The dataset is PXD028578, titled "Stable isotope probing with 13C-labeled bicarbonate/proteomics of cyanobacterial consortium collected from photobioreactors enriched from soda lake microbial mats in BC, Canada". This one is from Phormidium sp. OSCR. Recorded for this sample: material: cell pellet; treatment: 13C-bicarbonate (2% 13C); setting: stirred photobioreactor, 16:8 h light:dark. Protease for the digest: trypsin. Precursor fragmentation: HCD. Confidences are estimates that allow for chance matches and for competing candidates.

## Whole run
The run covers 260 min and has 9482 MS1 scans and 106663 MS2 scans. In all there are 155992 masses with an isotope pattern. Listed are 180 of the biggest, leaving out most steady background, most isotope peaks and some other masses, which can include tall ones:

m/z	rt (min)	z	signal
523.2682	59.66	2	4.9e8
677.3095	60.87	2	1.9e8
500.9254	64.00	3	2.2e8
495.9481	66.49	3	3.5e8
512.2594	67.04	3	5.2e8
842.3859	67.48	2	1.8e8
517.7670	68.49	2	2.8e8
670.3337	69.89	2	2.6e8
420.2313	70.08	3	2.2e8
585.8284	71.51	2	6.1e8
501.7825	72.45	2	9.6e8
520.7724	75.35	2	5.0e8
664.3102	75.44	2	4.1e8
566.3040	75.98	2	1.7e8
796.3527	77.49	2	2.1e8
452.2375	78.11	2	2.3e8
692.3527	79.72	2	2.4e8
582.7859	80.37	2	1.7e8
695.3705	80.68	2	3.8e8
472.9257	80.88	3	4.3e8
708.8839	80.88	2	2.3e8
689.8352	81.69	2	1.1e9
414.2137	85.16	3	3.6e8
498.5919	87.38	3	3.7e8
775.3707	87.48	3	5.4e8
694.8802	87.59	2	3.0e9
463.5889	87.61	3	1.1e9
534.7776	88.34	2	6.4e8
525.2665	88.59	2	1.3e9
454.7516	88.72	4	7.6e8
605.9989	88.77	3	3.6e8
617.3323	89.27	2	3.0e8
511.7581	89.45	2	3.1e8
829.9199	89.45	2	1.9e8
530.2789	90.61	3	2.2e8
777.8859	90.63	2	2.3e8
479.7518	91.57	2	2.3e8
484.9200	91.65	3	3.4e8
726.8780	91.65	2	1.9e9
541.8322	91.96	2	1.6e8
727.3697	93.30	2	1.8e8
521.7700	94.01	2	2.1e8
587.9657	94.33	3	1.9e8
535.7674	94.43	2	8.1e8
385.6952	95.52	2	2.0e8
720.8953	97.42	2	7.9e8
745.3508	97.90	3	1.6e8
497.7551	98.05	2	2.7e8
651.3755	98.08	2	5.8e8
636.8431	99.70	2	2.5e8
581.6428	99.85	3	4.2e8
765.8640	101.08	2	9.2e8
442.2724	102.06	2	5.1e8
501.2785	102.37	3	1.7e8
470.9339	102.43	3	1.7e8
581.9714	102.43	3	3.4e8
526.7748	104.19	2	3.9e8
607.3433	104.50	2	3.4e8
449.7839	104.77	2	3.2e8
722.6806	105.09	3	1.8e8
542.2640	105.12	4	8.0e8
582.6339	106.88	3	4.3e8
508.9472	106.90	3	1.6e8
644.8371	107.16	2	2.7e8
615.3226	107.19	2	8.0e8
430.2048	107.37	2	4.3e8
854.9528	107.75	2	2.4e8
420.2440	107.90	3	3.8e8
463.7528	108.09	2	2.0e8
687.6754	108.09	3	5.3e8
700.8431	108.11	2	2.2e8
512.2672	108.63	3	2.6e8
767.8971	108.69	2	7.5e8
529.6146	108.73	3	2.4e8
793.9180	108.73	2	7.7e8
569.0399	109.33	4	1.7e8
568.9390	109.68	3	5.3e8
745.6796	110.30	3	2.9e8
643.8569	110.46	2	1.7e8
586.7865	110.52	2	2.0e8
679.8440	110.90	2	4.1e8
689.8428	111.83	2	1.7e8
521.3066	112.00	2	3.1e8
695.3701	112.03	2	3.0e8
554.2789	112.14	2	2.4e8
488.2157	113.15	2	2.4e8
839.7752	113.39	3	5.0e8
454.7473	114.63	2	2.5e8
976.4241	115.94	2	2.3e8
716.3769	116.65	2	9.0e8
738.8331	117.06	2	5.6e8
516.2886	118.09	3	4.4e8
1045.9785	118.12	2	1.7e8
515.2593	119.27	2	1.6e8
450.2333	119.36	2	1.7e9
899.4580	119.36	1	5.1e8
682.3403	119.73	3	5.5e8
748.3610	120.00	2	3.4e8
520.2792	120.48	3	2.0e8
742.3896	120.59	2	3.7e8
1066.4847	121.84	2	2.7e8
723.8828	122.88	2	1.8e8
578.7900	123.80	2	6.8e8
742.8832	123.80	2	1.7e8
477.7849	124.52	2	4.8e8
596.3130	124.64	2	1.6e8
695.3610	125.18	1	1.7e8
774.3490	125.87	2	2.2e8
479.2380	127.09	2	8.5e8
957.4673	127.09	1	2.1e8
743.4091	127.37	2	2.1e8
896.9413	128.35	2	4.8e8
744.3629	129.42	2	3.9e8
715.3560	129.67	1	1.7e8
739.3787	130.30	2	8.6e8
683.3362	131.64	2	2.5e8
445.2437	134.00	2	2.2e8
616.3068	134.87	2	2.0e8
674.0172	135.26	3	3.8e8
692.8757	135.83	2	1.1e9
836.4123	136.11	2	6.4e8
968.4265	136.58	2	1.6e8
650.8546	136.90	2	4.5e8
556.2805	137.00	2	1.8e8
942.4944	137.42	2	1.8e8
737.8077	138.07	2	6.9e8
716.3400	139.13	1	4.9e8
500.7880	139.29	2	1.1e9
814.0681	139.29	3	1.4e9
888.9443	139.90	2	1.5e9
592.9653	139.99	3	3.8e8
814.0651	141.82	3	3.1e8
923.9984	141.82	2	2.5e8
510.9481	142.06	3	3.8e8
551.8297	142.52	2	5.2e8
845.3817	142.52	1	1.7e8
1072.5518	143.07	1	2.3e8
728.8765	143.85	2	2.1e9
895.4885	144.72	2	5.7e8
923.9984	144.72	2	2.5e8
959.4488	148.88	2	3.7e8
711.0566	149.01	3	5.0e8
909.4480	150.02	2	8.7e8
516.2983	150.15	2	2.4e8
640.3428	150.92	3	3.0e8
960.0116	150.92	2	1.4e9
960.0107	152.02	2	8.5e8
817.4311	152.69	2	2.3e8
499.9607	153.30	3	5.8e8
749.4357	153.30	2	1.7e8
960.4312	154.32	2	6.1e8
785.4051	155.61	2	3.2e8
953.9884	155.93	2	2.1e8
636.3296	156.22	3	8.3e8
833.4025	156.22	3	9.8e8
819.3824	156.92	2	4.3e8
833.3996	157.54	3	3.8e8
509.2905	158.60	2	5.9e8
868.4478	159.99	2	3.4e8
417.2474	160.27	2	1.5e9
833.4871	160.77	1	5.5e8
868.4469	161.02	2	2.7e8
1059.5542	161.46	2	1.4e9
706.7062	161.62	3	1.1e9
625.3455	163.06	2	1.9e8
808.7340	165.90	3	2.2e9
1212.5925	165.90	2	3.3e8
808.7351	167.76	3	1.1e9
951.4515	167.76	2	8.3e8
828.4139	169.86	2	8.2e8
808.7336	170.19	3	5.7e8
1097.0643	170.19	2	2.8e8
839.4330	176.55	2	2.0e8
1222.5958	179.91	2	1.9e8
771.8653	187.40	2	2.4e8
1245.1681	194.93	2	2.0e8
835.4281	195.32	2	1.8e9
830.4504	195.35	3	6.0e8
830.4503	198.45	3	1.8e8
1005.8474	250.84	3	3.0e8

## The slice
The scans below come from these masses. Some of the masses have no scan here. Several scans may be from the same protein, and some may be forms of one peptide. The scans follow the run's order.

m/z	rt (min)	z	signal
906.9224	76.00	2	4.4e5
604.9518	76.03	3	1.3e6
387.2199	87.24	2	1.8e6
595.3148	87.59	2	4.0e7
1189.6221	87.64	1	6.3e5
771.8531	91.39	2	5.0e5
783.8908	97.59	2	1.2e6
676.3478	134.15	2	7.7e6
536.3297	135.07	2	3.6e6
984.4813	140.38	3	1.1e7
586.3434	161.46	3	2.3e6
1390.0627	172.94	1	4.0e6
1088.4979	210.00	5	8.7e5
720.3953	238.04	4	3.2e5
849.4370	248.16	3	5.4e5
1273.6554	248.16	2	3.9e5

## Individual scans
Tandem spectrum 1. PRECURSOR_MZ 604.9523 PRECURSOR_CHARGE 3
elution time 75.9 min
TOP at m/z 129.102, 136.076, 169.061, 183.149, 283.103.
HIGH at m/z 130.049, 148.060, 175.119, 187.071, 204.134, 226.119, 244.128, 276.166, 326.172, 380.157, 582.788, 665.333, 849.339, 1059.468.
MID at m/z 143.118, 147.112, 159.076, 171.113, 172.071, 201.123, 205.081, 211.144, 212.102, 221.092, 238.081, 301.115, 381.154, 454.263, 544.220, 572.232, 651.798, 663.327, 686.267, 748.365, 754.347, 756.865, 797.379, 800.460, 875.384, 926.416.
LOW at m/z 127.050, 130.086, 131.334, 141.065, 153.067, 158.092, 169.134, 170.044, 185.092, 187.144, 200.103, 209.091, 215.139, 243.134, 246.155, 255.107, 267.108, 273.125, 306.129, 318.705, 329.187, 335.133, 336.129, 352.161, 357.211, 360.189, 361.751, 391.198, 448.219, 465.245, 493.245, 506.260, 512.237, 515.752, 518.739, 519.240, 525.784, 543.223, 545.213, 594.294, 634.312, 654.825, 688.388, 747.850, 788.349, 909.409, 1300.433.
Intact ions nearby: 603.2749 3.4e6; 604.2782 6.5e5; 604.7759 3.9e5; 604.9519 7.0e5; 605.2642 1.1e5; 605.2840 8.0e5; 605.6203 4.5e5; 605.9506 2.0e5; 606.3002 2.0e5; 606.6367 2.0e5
Assignment: EGNPIDKPIYNHETGE, probability 99%
Labelled peaks: 148.060 y1; 205.081 y2; 306.129 y3; 572.232 y5; 686.267 y6; 849.339 y7; 1059.468 y9; 594.294 y10^2+; 651.798 y11^2+; 756.865 y13^2+; 187.071 b2; 301.115 b3; 754.347 b13^2+; 130.049 y1-H2O; 335.133 y6-NH3^2+; 747.850 y13-H2O^2+; 748.365 y13-NH3^2+; 169.061 b2-H2O; 283.103 b3-H2O; 380.157 b4-H2O; 493.245 b5-H2O; 159.076 a2; 273.125 a3; 326.172 int. PID; 357.211 int. IDK; 381.154 int. NHE; 391.198 int. IYN; 454.263 int. PIDK; 136.076 immonium Y

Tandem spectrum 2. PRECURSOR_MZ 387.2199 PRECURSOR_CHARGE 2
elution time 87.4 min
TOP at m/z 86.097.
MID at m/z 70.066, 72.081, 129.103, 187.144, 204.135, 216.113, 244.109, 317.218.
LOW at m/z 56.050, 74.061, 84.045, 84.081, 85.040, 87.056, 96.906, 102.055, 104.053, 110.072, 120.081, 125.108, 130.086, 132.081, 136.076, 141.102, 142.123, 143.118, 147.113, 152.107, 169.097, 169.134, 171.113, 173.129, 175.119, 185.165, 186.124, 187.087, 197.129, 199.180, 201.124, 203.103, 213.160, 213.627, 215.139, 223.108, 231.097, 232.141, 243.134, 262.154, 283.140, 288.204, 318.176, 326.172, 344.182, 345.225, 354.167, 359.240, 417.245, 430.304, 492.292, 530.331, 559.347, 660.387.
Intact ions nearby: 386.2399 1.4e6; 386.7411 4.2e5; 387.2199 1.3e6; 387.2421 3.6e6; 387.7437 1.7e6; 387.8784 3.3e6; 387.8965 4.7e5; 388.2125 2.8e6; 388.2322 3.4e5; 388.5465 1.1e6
Assignment: GWLVGNK, probability 65%
Labelled peaks: 147.113 y1; 318.176 y3; 417.245 y4; 530.331 y5; 244.109 b2; 129.103 y1-H2O; 130.086 y1-NH3; 216.113 a2; 72.081 immonium V; 84.081 immonium K-NH3; 86.097 immonium L/I; 87.056 immonium N

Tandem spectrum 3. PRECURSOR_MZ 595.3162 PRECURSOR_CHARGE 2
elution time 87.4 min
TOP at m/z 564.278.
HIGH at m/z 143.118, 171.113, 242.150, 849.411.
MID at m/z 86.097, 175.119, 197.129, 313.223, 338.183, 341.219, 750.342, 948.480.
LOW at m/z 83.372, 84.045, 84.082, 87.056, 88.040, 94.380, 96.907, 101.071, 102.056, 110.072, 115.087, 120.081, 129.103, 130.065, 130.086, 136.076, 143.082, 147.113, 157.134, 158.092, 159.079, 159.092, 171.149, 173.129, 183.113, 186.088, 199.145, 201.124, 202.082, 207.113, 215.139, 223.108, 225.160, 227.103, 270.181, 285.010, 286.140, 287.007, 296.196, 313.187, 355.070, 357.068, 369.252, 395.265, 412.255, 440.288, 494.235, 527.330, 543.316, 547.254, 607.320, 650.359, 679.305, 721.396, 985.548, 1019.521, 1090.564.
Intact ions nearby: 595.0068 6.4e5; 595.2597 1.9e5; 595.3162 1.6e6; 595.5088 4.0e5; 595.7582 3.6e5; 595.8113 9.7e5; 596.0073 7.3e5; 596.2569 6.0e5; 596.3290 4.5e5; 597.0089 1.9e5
Assignment: VAAVVADPEYR, probability 99%
Labelled peaks: 175.119 y1; 338.183 y2; 564.278 y4; 679.305 y5; 750.342 y6; 849.411 y7; 948.480 y8; 1019.521 y9; 1090.564 y10; 171.113 b2; 242.150 b3; 341.219 b4; 440.288 b5; 158.092 y1-NH3; 547.254 y4-NH3; 143.118 a2; 313.223 a4; 115.087 int. AA-CO; 143.082 int. AA; 171.149 int. VV-CO; 199.145 int. VV; 227.103 int. PE; 270.181 int. AVV; 286.140 int. VAD; 84.045 immonium E-H2O; 88.040 immonium D; 102.056 immonium E; 136.076 immonium Y

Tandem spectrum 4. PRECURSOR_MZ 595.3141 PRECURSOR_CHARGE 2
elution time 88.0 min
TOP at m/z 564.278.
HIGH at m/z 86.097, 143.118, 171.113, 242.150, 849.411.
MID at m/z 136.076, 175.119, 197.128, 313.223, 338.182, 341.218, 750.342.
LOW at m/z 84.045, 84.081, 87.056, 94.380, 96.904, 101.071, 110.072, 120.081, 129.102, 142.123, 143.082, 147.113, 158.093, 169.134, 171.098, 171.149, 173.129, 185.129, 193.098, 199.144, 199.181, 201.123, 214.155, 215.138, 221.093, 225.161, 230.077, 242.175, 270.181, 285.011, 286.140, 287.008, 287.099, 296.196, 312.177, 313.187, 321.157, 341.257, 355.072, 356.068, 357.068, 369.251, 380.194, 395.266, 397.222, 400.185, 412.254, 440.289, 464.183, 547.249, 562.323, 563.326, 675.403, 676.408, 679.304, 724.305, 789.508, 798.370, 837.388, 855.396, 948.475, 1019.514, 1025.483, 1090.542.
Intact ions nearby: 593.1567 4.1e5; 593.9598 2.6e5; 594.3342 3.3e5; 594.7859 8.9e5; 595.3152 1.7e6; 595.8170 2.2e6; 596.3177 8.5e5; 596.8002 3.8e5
Same precursor as scan 3. Shared peaks include that scan's y1, y2, y4, y5, y6, y7, y8 and y9.
Assignment: VAAVVADPEYR, probability 99%
Labelled peaks: 175.119 y1; 338.182 y2; 564.278 y4; 679.304 y5; 750.342 y6; 849.411 y7; 948.475 y8; 1019.514 y9; 171.113 b2; 242.150 b3; 341.218 b4; 440.289 b5; 158.093 y1-NH3; 321.157 y2-NH3; 547.249 y4-NH3; 143.118 a2; 214.155 a3; 313.223 a4; 143.082 int. AA; 171.149 int. VV-CO; 199.144 int. VV; 270.181 int. AVV; 286.140 int. VAD; 84.045 immonium E-H2O; 136.076 immonium Y
Likely interfering peptide: DNGILLHIHR, charge 2, m/z 594.34; its peaks: 230.077 b2; 287.099 b3; 312.177 y2; 400.185 b4; 562.323 y4; 675.403 y5

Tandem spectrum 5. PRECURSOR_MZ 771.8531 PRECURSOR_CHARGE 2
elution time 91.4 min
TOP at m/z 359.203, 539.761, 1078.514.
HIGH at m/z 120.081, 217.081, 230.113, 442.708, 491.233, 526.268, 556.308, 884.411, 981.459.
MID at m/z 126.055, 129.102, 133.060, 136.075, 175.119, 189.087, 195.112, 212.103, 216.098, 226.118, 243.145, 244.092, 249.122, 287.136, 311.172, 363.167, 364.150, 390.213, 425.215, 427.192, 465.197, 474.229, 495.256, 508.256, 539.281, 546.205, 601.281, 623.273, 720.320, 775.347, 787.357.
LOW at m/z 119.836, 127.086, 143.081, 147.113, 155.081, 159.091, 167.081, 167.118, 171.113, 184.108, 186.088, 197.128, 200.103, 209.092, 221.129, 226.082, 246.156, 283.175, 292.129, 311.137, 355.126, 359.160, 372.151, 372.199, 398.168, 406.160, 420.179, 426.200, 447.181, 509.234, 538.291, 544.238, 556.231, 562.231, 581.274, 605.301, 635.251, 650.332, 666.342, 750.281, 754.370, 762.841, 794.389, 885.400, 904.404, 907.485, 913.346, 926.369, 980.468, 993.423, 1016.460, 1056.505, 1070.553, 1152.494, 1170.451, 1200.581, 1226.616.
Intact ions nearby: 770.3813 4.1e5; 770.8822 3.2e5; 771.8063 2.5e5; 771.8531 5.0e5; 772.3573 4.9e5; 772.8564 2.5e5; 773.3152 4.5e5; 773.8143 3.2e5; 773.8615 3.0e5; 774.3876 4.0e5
Assignment: SEFTPPPPTDDPSR, probability 90%
Labelled peaks: 175.119 y1; 359.203 y3; 474.229 y4; 787.357 y7; 884.411 y8; 442.708 y8^2+; 981.459 y9; 491.233 y9^2+; 1078.514 y10; 539.761 y10^2+; 217.081 b2; 364.150 b3; 465.197 b4; 581.274 y11-H2O^2+; 544.238 b5-H2O; 189.087 a2; 167.118 int. PP-CO; 195.112 int. PP; 221.129 int. FT-CO; 249.122 int. FT; 120.081 immonium F

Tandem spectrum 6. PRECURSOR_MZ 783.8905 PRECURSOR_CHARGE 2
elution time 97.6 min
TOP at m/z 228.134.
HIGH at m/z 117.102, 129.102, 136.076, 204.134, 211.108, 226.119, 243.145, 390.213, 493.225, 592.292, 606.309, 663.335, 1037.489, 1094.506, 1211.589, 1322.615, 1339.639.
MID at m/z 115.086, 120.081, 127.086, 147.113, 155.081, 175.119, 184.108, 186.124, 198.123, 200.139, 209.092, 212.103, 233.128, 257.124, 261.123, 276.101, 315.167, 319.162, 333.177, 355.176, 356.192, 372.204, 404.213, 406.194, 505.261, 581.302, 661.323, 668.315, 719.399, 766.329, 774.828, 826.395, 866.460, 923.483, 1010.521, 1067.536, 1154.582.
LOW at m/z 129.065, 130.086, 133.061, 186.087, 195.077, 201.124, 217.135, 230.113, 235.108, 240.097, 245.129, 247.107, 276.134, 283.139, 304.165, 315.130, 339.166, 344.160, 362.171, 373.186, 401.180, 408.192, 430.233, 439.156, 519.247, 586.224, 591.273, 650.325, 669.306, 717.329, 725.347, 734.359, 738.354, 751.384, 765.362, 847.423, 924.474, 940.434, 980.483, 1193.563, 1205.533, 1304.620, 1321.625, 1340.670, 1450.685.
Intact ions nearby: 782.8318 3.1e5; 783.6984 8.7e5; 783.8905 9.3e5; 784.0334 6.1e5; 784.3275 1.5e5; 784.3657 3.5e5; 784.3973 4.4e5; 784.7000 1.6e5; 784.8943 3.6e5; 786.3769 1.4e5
Assignment: VQQGSGSGFILSSDGK, probability 99%
Labelled peaks: 147.113 y1; 204.134 y2; 319.162 y3; 406.194 y4; 493.225 y5; 606.309 y6; 719.399 y7; 866.460 y8; 923.483 y9; 1010.521 y10; 1067.536 y11; 1211.589 y13; 1339.639 y14; 734.359 y15^2+; 228.134 b2; 356.192 b3; 129.102 y1-H2O; 130.086 y1-NH3; 186.124 y2-H2O; 1322.615 y14-NH3; 661.323 y14-H2O^2+; 1450.685 y15-NH3; 725.347 y15-H2O^2+; 211.108 b2-NH3; 339.166 b3-NH3; 200.139 a2; 186.087 int. QG; 201.124 int. LS; 257.124 int. QQ; 401.180 int. QQGS; 120.081 immonium F

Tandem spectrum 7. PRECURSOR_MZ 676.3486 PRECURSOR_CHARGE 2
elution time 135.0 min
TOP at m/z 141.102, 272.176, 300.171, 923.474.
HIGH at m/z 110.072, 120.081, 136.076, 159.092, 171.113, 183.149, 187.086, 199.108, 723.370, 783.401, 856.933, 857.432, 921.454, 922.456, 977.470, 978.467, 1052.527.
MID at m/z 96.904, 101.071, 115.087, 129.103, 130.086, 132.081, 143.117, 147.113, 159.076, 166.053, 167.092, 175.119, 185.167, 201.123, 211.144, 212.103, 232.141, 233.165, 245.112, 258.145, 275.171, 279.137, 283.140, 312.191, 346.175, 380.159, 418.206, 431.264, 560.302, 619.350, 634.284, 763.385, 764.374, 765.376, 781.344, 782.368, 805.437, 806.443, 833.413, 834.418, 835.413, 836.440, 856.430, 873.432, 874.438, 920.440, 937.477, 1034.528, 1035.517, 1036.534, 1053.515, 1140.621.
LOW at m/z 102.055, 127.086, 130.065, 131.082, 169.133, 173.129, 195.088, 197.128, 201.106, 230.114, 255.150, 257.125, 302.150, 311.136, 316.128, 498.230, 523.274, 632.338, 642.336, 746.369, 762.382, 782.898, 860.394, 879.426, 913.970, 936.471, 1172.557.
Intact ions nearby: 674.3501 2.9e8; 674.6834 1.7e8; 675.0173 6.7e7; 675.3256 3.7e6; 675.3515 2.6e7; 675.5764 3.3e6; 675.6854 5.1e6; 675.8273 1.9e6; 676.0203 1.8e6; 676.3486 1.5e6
Assignment: LWESIYEGVQK, probability 99%
Labelled peaks: 147.113 y1; 275.171 y2; 431.264 y4; 560.302 y5; 723.370 y6; 836.440 y7; 923.474 y8; 1052.527 y9; 300.171 b2; 921.454 b7; 978.467 b8; 129.103 y1-H2O; 130.086 y1-NH3; 258.145 y2-NH3; 1034.528 y9-H2O; 1035.517 y9-NH3; 498.230 b4-H2O; 272.176 a2; 101.071 immonium Q; 102.055 immonium E; 136.076 immonium Y; 159.092 immonium W; 922.456 b7 isotope

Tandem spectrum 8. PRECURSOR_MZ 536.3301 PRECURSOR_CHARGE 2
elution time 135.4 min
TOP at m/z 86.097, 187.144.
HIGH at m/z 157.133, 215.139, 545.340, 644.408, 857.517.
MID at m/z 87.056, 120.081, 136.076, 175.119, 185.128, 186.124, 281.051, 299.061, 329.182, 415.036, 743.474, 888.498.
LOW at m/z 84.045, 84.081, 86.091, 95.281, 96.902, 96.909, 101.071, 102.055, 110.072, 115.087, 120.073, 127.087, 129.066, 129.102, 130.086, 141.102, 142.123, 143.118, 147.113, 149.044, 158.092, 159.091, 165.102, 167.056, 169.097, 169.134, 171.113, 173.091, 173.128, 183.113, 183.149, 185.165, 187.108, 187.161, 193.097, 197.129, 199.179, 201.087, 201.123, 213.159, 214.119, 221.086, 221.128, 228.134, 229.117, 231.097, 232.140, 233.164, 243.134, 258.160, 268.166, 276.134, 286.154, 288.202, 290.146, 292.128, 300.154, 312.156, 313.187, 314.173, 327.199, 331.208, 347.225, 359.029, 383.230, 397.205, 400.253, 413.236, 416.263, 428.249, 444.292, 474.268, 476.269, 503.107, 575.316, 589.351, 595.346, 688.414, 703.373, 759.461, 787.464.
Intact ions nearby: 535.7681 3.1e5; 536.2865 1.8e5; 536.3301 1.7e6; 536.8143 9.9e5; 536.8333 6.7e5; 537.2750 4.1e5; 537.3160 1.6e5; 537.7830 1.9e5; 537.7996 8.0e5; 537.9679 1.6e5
Assignment: TINVVTLVGR, probability 99%
From: Single-stranded DNA-binding protein (NIES30_20560, A0A1U7J0Q4, Phormidium tenue)
Labelled peaks: 175.119 y1; 232.140 y2; 331.208 y3; 444.292 y4; 545.340 y5; 644.408 y6; 743.474 y7; 857.517 y8; 215.139 b2; 329.182 b3; 428.249 b4; 158.092 y1-NH3; 197.129 b2-H2O; 312.156 b3-NH3; 187.144 a2; 400.253 a4; 173.128 int. VT-CO; 183.113 int. VT-H2O; 185.165 int. LV-CO; 186.124 int. NV-CO; 201.123 int. VT; 213.159 int. LV; 214.119 int. NV; 228.134 int. IN; 313.187 int. NVV; 86.097 immonium L/I; 87.056 immonium N

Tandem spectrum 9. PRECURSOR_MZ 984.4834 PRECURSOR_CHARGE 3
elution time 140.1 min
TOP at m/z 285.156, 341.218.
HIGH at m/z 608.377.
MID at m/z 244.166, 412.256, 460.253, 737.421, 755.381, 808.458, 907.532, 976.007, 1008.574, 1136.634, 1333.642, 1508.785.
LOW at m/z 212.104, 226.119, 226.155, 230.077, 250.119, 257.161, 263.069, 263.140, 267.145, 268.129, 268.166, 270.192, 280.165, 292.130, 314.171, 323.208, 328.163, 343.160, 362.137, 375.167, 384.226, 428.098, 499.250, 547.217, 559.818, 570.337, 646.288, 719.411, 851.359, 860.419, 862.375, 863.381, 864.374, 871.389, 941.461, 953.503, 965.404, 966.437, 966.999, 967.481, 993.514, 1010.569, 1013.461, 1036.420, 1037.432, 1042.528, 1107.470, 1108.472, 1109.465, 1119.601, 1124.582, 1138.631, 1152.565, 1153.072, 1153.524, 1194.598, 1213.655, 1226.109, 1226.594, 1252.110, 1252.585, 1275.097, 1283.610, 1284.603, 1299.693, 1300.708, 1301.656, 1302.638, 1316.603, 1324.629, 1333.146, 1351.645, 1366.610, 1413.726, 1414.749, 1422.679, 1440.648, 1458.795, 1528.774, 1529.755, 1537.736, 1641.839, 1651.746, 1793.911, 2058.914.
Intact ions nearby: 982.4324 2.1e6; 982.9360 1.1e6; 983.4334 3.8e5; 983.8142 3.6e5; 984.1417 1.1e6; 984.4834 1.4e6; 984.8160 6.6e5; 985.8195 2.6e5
Assignment: NAVVDM[Oxidation]GFDTSKLDNYQTVAEPVVPPK selected as M+1, probability 80%; or NAVVDM[Oxidation]GFDTSKLDN[Deamidated]YQTVAEPVVPPK, probability 10%
The 1 Da shift has two readings: isotope or deamidation.
Labelled peaks (first sequence): 244.166 y2; 341.218 y3; 993.514 y18^2+; 1124.582 y20^2+; 1153.072 y21^2+; 1226.594 y22^2+; 1333.642 y24^2+; 285.156 b3; 384.226 b4; 499.250 b5; 646.288 b6; 965.404 b9; 226.155 y2-H2O; 323.208 y3-H2O; 1042.528 y19-NH3^2+; 1275.097 y23-H2O^2+; 1301.656 y24-CH4SO^2+; 1324.629 y24-H2O^2+; 267.145 b3-H2O; 268.129 b3-NH3; 257.161 a3; 230.077 int. DN; 263.069 int. DM[Oxidation]; 292.130 int. YQ; 314.171 int. VVD; 343.160 int. LDN; 362.137 int. VDM[Oxidation]

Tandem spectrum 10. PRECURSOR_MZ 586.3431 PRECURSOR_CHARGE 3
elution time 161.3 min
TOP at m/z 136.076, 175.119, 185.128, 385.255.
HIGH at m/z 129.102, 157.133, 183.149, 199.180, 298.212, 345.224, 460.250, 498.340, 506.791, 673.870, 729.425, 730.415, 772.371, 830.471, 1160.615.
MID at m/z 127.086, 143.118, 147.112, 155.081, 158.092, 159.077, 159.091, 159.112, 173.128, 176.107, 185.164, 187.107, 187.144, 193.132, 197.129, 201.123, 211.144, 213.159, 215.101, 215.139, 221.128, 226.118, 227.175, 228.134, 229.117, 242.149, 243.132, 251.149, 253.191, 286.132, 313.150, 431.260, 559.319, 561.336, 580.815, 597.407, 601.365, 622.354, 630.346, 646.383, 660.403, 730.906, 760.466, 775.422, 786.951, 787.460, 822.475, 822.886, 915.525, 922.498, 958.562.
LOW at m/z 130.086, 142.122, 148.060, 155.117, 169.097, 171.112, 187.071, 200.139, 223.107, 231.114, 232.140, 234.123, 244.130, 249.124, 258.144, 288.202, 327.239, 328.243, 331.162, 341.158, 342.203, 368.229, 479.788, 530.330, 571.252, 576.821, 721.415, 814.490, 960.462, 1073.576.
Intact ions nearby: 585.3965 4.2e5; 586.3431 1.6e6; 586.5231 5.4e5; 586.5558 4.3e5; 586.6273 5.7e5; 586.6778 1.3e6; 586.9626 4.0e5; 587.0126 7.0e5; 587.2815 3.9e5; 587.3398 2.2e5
Assignment: LALLSVSDKTGLVDLGR, probability 99%
Labelled peaks: 175.119 y1; 232.140 y2; 345.224 y3; 460.250 y4; 559.319 y5; 729.425 y7; 830.471 y8; 958.562 y9; 479.788 y9^2+; 1160.615 y11; 580.815 y11^2+; 630.346 y12^2+; 673.870 y13^2+; 730.415 y14^2+; 786.951 y15^2+; 822.475 y16^2+; 185.128 b2; 298.212 b3; 158.092 y1-NH3; 157.133 a2; 313.150 int. SDK-H2O; 331.162 int. SDK

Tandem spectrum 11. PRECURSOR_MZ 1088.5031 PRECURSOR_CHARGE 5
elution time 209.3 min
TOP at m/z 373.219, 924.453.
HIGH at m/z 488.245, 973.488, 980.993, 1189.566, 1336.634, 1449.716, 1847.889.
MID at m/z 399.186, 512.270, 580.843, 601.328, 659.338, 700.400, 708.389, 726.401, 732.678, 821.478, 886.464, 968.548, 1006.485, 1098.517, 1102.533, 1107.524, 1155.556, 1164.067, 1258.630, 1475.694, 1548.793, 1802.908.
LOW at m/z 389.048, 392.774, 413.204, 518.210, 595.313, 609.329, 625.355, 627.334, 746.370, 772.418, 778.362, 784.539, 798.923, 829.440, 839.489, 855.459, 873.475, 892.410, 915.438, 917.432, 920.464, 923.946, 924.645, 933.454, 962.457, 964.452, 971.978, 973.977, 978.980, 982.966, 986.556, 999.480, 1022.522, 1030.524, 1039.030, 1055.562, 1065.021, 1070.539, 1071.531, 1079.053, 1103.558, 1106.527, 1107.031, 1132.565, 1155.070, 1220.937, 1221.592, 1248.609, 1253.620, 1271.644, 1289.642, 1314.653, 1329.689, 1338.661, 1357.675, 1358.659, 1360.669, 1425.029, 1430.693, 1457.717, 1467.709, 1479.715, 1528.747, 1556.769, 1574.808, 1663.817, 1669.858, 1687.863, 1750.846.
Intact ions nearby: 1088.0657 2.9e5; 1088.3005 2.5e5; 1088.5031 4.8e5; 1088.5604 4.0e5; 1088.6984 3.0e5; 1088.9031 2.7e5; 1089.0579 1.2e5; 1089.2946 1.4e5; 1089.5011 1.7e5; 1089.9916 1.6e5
Assignment: unknown

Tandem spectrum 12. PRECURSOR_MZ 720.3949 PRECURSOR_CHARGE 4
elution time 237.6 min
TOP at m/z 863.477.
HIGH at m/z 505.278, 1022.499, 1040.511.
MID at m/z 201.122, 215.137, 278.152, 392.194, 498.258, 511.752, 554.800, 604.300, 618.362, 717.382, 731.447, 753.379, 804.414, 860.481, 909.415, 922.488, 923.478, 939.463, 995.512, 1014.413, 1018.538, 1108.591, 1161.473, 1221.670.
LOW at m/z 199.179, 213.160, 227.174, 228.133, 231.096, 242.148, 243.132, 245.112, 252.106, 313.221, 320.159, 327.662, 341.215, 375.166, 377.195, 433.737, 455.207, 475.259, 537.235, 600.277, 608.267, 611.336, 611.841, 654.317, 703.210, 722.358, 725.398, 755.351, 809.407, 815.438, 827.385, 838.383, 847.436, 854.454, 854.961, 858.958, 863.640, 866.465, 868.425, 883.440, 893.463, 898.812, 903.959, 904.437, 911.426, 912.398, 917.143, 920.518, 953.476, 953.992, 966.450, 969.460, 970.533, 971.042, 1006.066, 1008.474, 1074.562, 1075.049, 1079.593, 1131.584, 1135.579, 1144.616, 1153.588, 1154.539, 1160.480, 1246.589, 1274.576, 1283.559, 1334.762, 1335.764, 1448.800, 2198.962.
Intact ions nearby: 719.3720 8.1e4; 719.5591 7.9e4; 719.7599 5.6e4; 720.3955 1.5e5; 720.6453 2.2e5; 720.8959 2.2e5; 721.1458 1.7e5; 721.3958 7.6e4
Assignment: IAGVNHEFATIPGVREDVLEILLNMK, probability 99%
Labelled peaks: 278.152 y2; 392.194 y3; 505.278 y4; 618.362 y5; 731.447 y6; 860.481 y7; 863.477 y15^2+; 970.533 y17^2+; 1006.066 y18^2+; 1079.593 y19^2+; 898.812 y24^3+; 922.488 y25^3+; 242.148 b3; 341.215 b4; 868.425 b8; 939.463 b9; 1040.511 b10; 1153.588 b11; 903.959 b17^2+; 953.476 b18^2+; 1074.562 b20^2+; 375.166 y3-NH3; 854.961 y15-NH3^2+; 1022.499 b10-H2O; 511.752 b10-H2O^2+; 1135.579 b11-H2O; 313.221 a4; 199.179 int. IL-CO; 213.160 int. VL; 215.137 int. TI; 227.174 int. IL; 228.133 int. LN; 243.132 int. LE; 252.106 int. NH; 320.159 int. FAT; 654.317 int. PGVRED

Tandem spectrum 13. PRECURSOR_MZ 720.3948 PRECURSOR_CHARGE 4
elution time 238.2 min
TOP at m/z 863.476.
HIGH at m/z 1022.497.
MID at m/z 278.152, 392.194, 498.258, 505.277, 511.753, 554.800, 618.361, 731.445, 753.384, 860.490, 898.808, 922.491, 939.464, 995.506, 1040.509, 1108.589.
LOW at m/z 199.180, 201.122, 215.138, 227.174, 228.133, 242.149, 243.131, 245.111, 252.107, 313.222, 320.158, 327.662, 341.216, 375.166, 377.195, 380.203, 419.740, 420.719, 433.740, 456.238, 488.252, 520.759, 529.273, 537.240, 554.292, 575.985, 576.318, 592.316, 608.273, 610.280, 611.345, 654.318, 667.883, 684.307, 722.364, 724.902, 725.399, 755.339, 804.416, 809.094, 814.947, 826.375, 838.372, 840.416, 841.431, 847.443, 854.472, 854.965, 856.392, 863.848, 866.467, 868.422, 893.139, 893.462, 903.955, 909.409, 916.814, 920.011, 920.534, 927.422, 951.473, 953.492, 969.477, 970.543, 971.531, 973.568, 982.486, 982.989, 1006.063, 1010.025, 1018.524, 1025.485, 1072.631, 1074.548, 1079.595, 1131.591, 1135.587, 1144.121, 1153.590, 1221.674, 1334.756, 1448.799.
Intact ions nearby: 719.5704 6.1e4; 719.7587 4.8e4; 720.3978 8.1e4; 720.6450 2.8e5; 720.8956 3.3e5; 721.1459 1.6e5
Same precursor as scan 12. The peaks in common include that scan's y6, y7, y15^2+, y17^2+, y18^2+, y19^2+, y24^3+ and y25^3+.
Assignment: IAGVNHEFATIPGVREDVLEILLNMK, probability 99%
Labelled peaks: 278.152 y2; 392.194 y3; 505.277 y4; 618.361 y5; 731.445 y6; 860.490 y7; 973.568 y8; 1072.631 y9; 814.947 y14^2+; 863.476 y15^2+; 575.985 y15^3+; 920.011 y16^2+; 970.543 y17^2+; 1006.063 y18^2+; 1079.595 y19^2+; 1144.121 y20^2+; 898.808 y24^3+; 922.491 y25^3+; 242.149 b3; 341.216 b4; 592.316 b6; 868.422 b8; 939.464 b9; 1040.509 b10; 520.759 b10^2+; 1153.590 b11; 903.955 b17^2+; 953.492 b18^2+; 1010.025 b19^2+; 1074.548 b20^2+; 375.166 y3-NH3; 488.252 y4-NH3; 854.472 y15-H2O^2+; 854.965 y15-NH3^2+; 1022.497 b10-H2O; 511.753 b10-H2O^2+; 1135.587 b11-H2O; 313.222 a4; 199.180 int. IL-CO; 215.138 int. TI; 227.174 int. IL; 228.133 int. LN; 243.131 int. LE; 252.107 int. NH; 320.158 int. FAT; 654.318 int. PGVRED

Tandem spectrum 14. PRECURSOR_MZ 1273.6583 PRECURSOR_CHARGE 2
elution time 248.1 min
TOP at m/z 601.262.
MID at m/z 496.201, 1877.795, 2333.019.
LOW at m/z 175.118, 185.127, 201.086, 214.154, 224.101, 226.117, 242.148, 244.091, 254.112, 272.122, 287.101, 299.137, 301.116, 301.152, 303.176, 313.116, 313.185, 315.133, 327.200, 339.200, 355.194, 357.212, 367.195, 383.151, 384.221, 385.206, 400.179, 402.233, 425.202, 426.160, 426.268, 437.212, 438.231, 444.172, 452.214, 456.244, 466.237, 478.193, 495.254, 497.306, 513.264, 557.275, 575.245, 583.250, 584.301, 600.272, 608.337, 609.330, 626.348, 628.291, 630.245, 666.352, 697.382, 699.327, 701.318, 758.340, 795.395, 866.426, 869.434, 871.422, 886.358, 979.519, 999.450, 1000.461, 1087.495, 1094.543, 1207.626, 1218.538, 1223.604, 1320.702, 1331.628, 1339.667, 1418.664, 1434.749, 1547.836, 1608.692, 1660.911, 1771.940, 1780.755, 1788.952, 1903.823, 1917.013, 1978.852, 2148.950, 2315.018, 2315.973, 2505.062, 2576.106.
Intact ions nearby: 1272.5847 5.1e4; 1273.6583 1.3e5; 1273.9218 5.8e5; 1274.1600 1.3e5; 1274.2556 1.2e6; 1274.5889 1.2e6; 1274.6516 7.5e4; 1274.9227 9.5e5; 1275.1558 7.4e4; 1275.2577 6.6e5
Assignment: GDAAEWQQLLNLLDLAESLYQR, probability 90%
Labelled peaks: 175.118 y1; 303.176 y2; 466.237 y3; 666.352 y5; 795.395 y6; 866.426 y7; 979.519 y8; 1094.543 y9; 1207.626 y10; 1320.702 y11; 1434.749 y12; 1547.836 y13; 1660.911 y14; 1788.952 y15; 1917.013 y16; 244.091 b3; 315.133 b4; 444.172 b5; 630.245 b6; 886.358 b8; 999.450 b9; 1339.667 b12; 1771.940 y15-NH3; 426.160 b5-H2O; 1000.461 b9 isotope

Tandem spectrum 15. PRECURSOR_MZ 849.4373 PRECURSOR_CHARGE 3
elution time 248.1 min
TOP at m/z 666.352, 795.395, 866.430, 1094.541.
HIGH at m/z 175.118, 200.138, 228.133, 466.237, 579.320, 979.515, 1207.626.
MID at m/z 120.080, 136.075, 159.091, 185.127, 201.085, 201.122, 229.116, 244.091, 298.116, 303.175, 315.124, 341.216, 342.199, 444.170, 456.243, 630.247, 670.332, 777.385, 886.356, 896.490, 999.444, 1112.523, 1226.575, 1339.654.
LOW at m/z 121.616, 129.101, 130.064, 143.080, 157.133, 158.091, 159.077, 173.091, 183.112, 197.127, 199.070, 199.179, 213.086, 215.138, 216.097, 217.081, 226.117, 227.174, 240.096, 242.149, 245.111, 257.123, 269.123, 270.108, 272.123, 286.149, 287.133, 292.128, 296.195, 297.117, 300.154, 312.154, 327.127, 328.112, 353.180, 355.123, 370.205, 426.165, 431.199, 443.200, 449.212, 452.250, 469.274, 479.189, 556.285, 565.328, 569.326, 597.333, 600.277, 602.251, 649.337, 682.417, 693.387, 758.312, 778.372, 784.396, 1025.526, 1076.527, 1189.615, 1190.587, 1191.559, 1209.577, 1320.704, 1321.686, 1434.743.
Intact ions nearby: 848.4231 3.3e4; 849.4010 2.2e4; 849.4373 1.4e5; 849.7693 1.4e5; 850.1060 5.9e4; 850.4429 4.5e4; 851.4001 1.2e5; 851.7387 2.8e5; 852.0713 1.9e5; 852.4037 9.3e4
The same neutral mass as scan 14, in a different charge state and at about the same time. Recurring here: that scan's y5, y6, y7, y8, y9, y10, y11 and y12.
Assignment: GDAAEWQQLLNLLDLAESLYQR, probability 99%
Labelled peaks: 175.118 y1; 303.175 y2; 466.237 y3; 579.320 y4; 666.352 y5; 795.395 y6; 866.430 y7; 979.515 y8; 1094.541 y9; 1207.626 y10; 1320.704 y11; 1434.743 y12; 244.091 b3; 315.124 b4; 444.170 b5; 630.247 b6; 758.312 b7; 886.356 b8; 999.444 b9; 1112.523 b10; 1226.575 b11; 1339.654 b12; 158.091 y1-NH3; 286.149 y2-NH3; 449.212 y3-NH3; 777.385 y6-H2O; 778.372 y6-NH3; 1076.527 y9-H2O; 1189.615 y10-H2O; 1190.587 y10-NH3; 297.117 b4-H2O; 216.097 a3; 287.133 a4; 602.251 a6; 143.080 int. AA; 157.133 int. LA-CO; 173.091 int. AE-CO; 183.112 int. SL-H2O; 185.127 int. LA; 199.070 int. ES-H2O; 199.179 int. LL-CO; 200.138 int. LN-CO; 201.085 int. AE; 201.122 int. SL; 217.081 int. ES; 227.174 int. LL; 228.133 int. LN; 229.116 int. LD; 242.149 int. QL; 257.123 int. QQ; 272.123 int. AAE; 292.128 int. YQ; 300.154 int. DLA; 341.216 int. LLN; 342.199 int. LLD; 370.205 int. QQL; 443.200 int. WQQ; 456.243 int. NLLD; 469.274 int. QLLN; 556.285 int. WQQL; 136.075 immonium Y; 159.091 immonium W

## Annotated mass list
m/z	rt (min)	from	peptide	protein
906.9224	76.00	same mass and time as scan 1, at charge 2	EGNPIDKPIYNHETGE	-
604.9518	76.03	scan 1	EGNPIDKPIYNHETGE	-
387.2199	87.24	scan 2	GWLVGNK (uncertain)	-
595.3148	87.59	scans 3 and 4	VAAVVADPEYR	-
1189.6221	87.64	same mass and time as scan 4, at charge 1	VAAVVADPEYR	-
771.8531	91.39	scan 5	SEFTPPPPTDDPSR	-
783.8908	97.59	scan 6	VQQGSGSGFILSSDGK	-
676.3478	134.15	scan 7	LWESIYEGVQK	-
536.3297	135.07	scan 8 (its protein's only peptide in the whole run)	TINVVTLVGR	Single-stranded DNA-binding protein (A0A1U7J0Q4) (rests on one peptide)
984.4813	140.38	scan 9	NAVVDM[Oxidation]GFDTSKLDNYQTVAEPVVPPK selected as M+1 (uncertain)	-
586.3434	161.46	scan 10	LALLSVSDKTGLVDLGR	-
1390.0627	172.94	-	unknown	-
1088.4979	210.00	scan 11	unknown	-
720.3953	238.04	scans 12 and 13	IAGVNHEFATIPGVREDVLEILLNMK	-
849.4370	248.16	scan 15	GDAAEWQQLLNLLDLAESLYQR	-
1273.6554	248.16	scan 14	GDAAEWQQLLNLLDLAESLYQR	-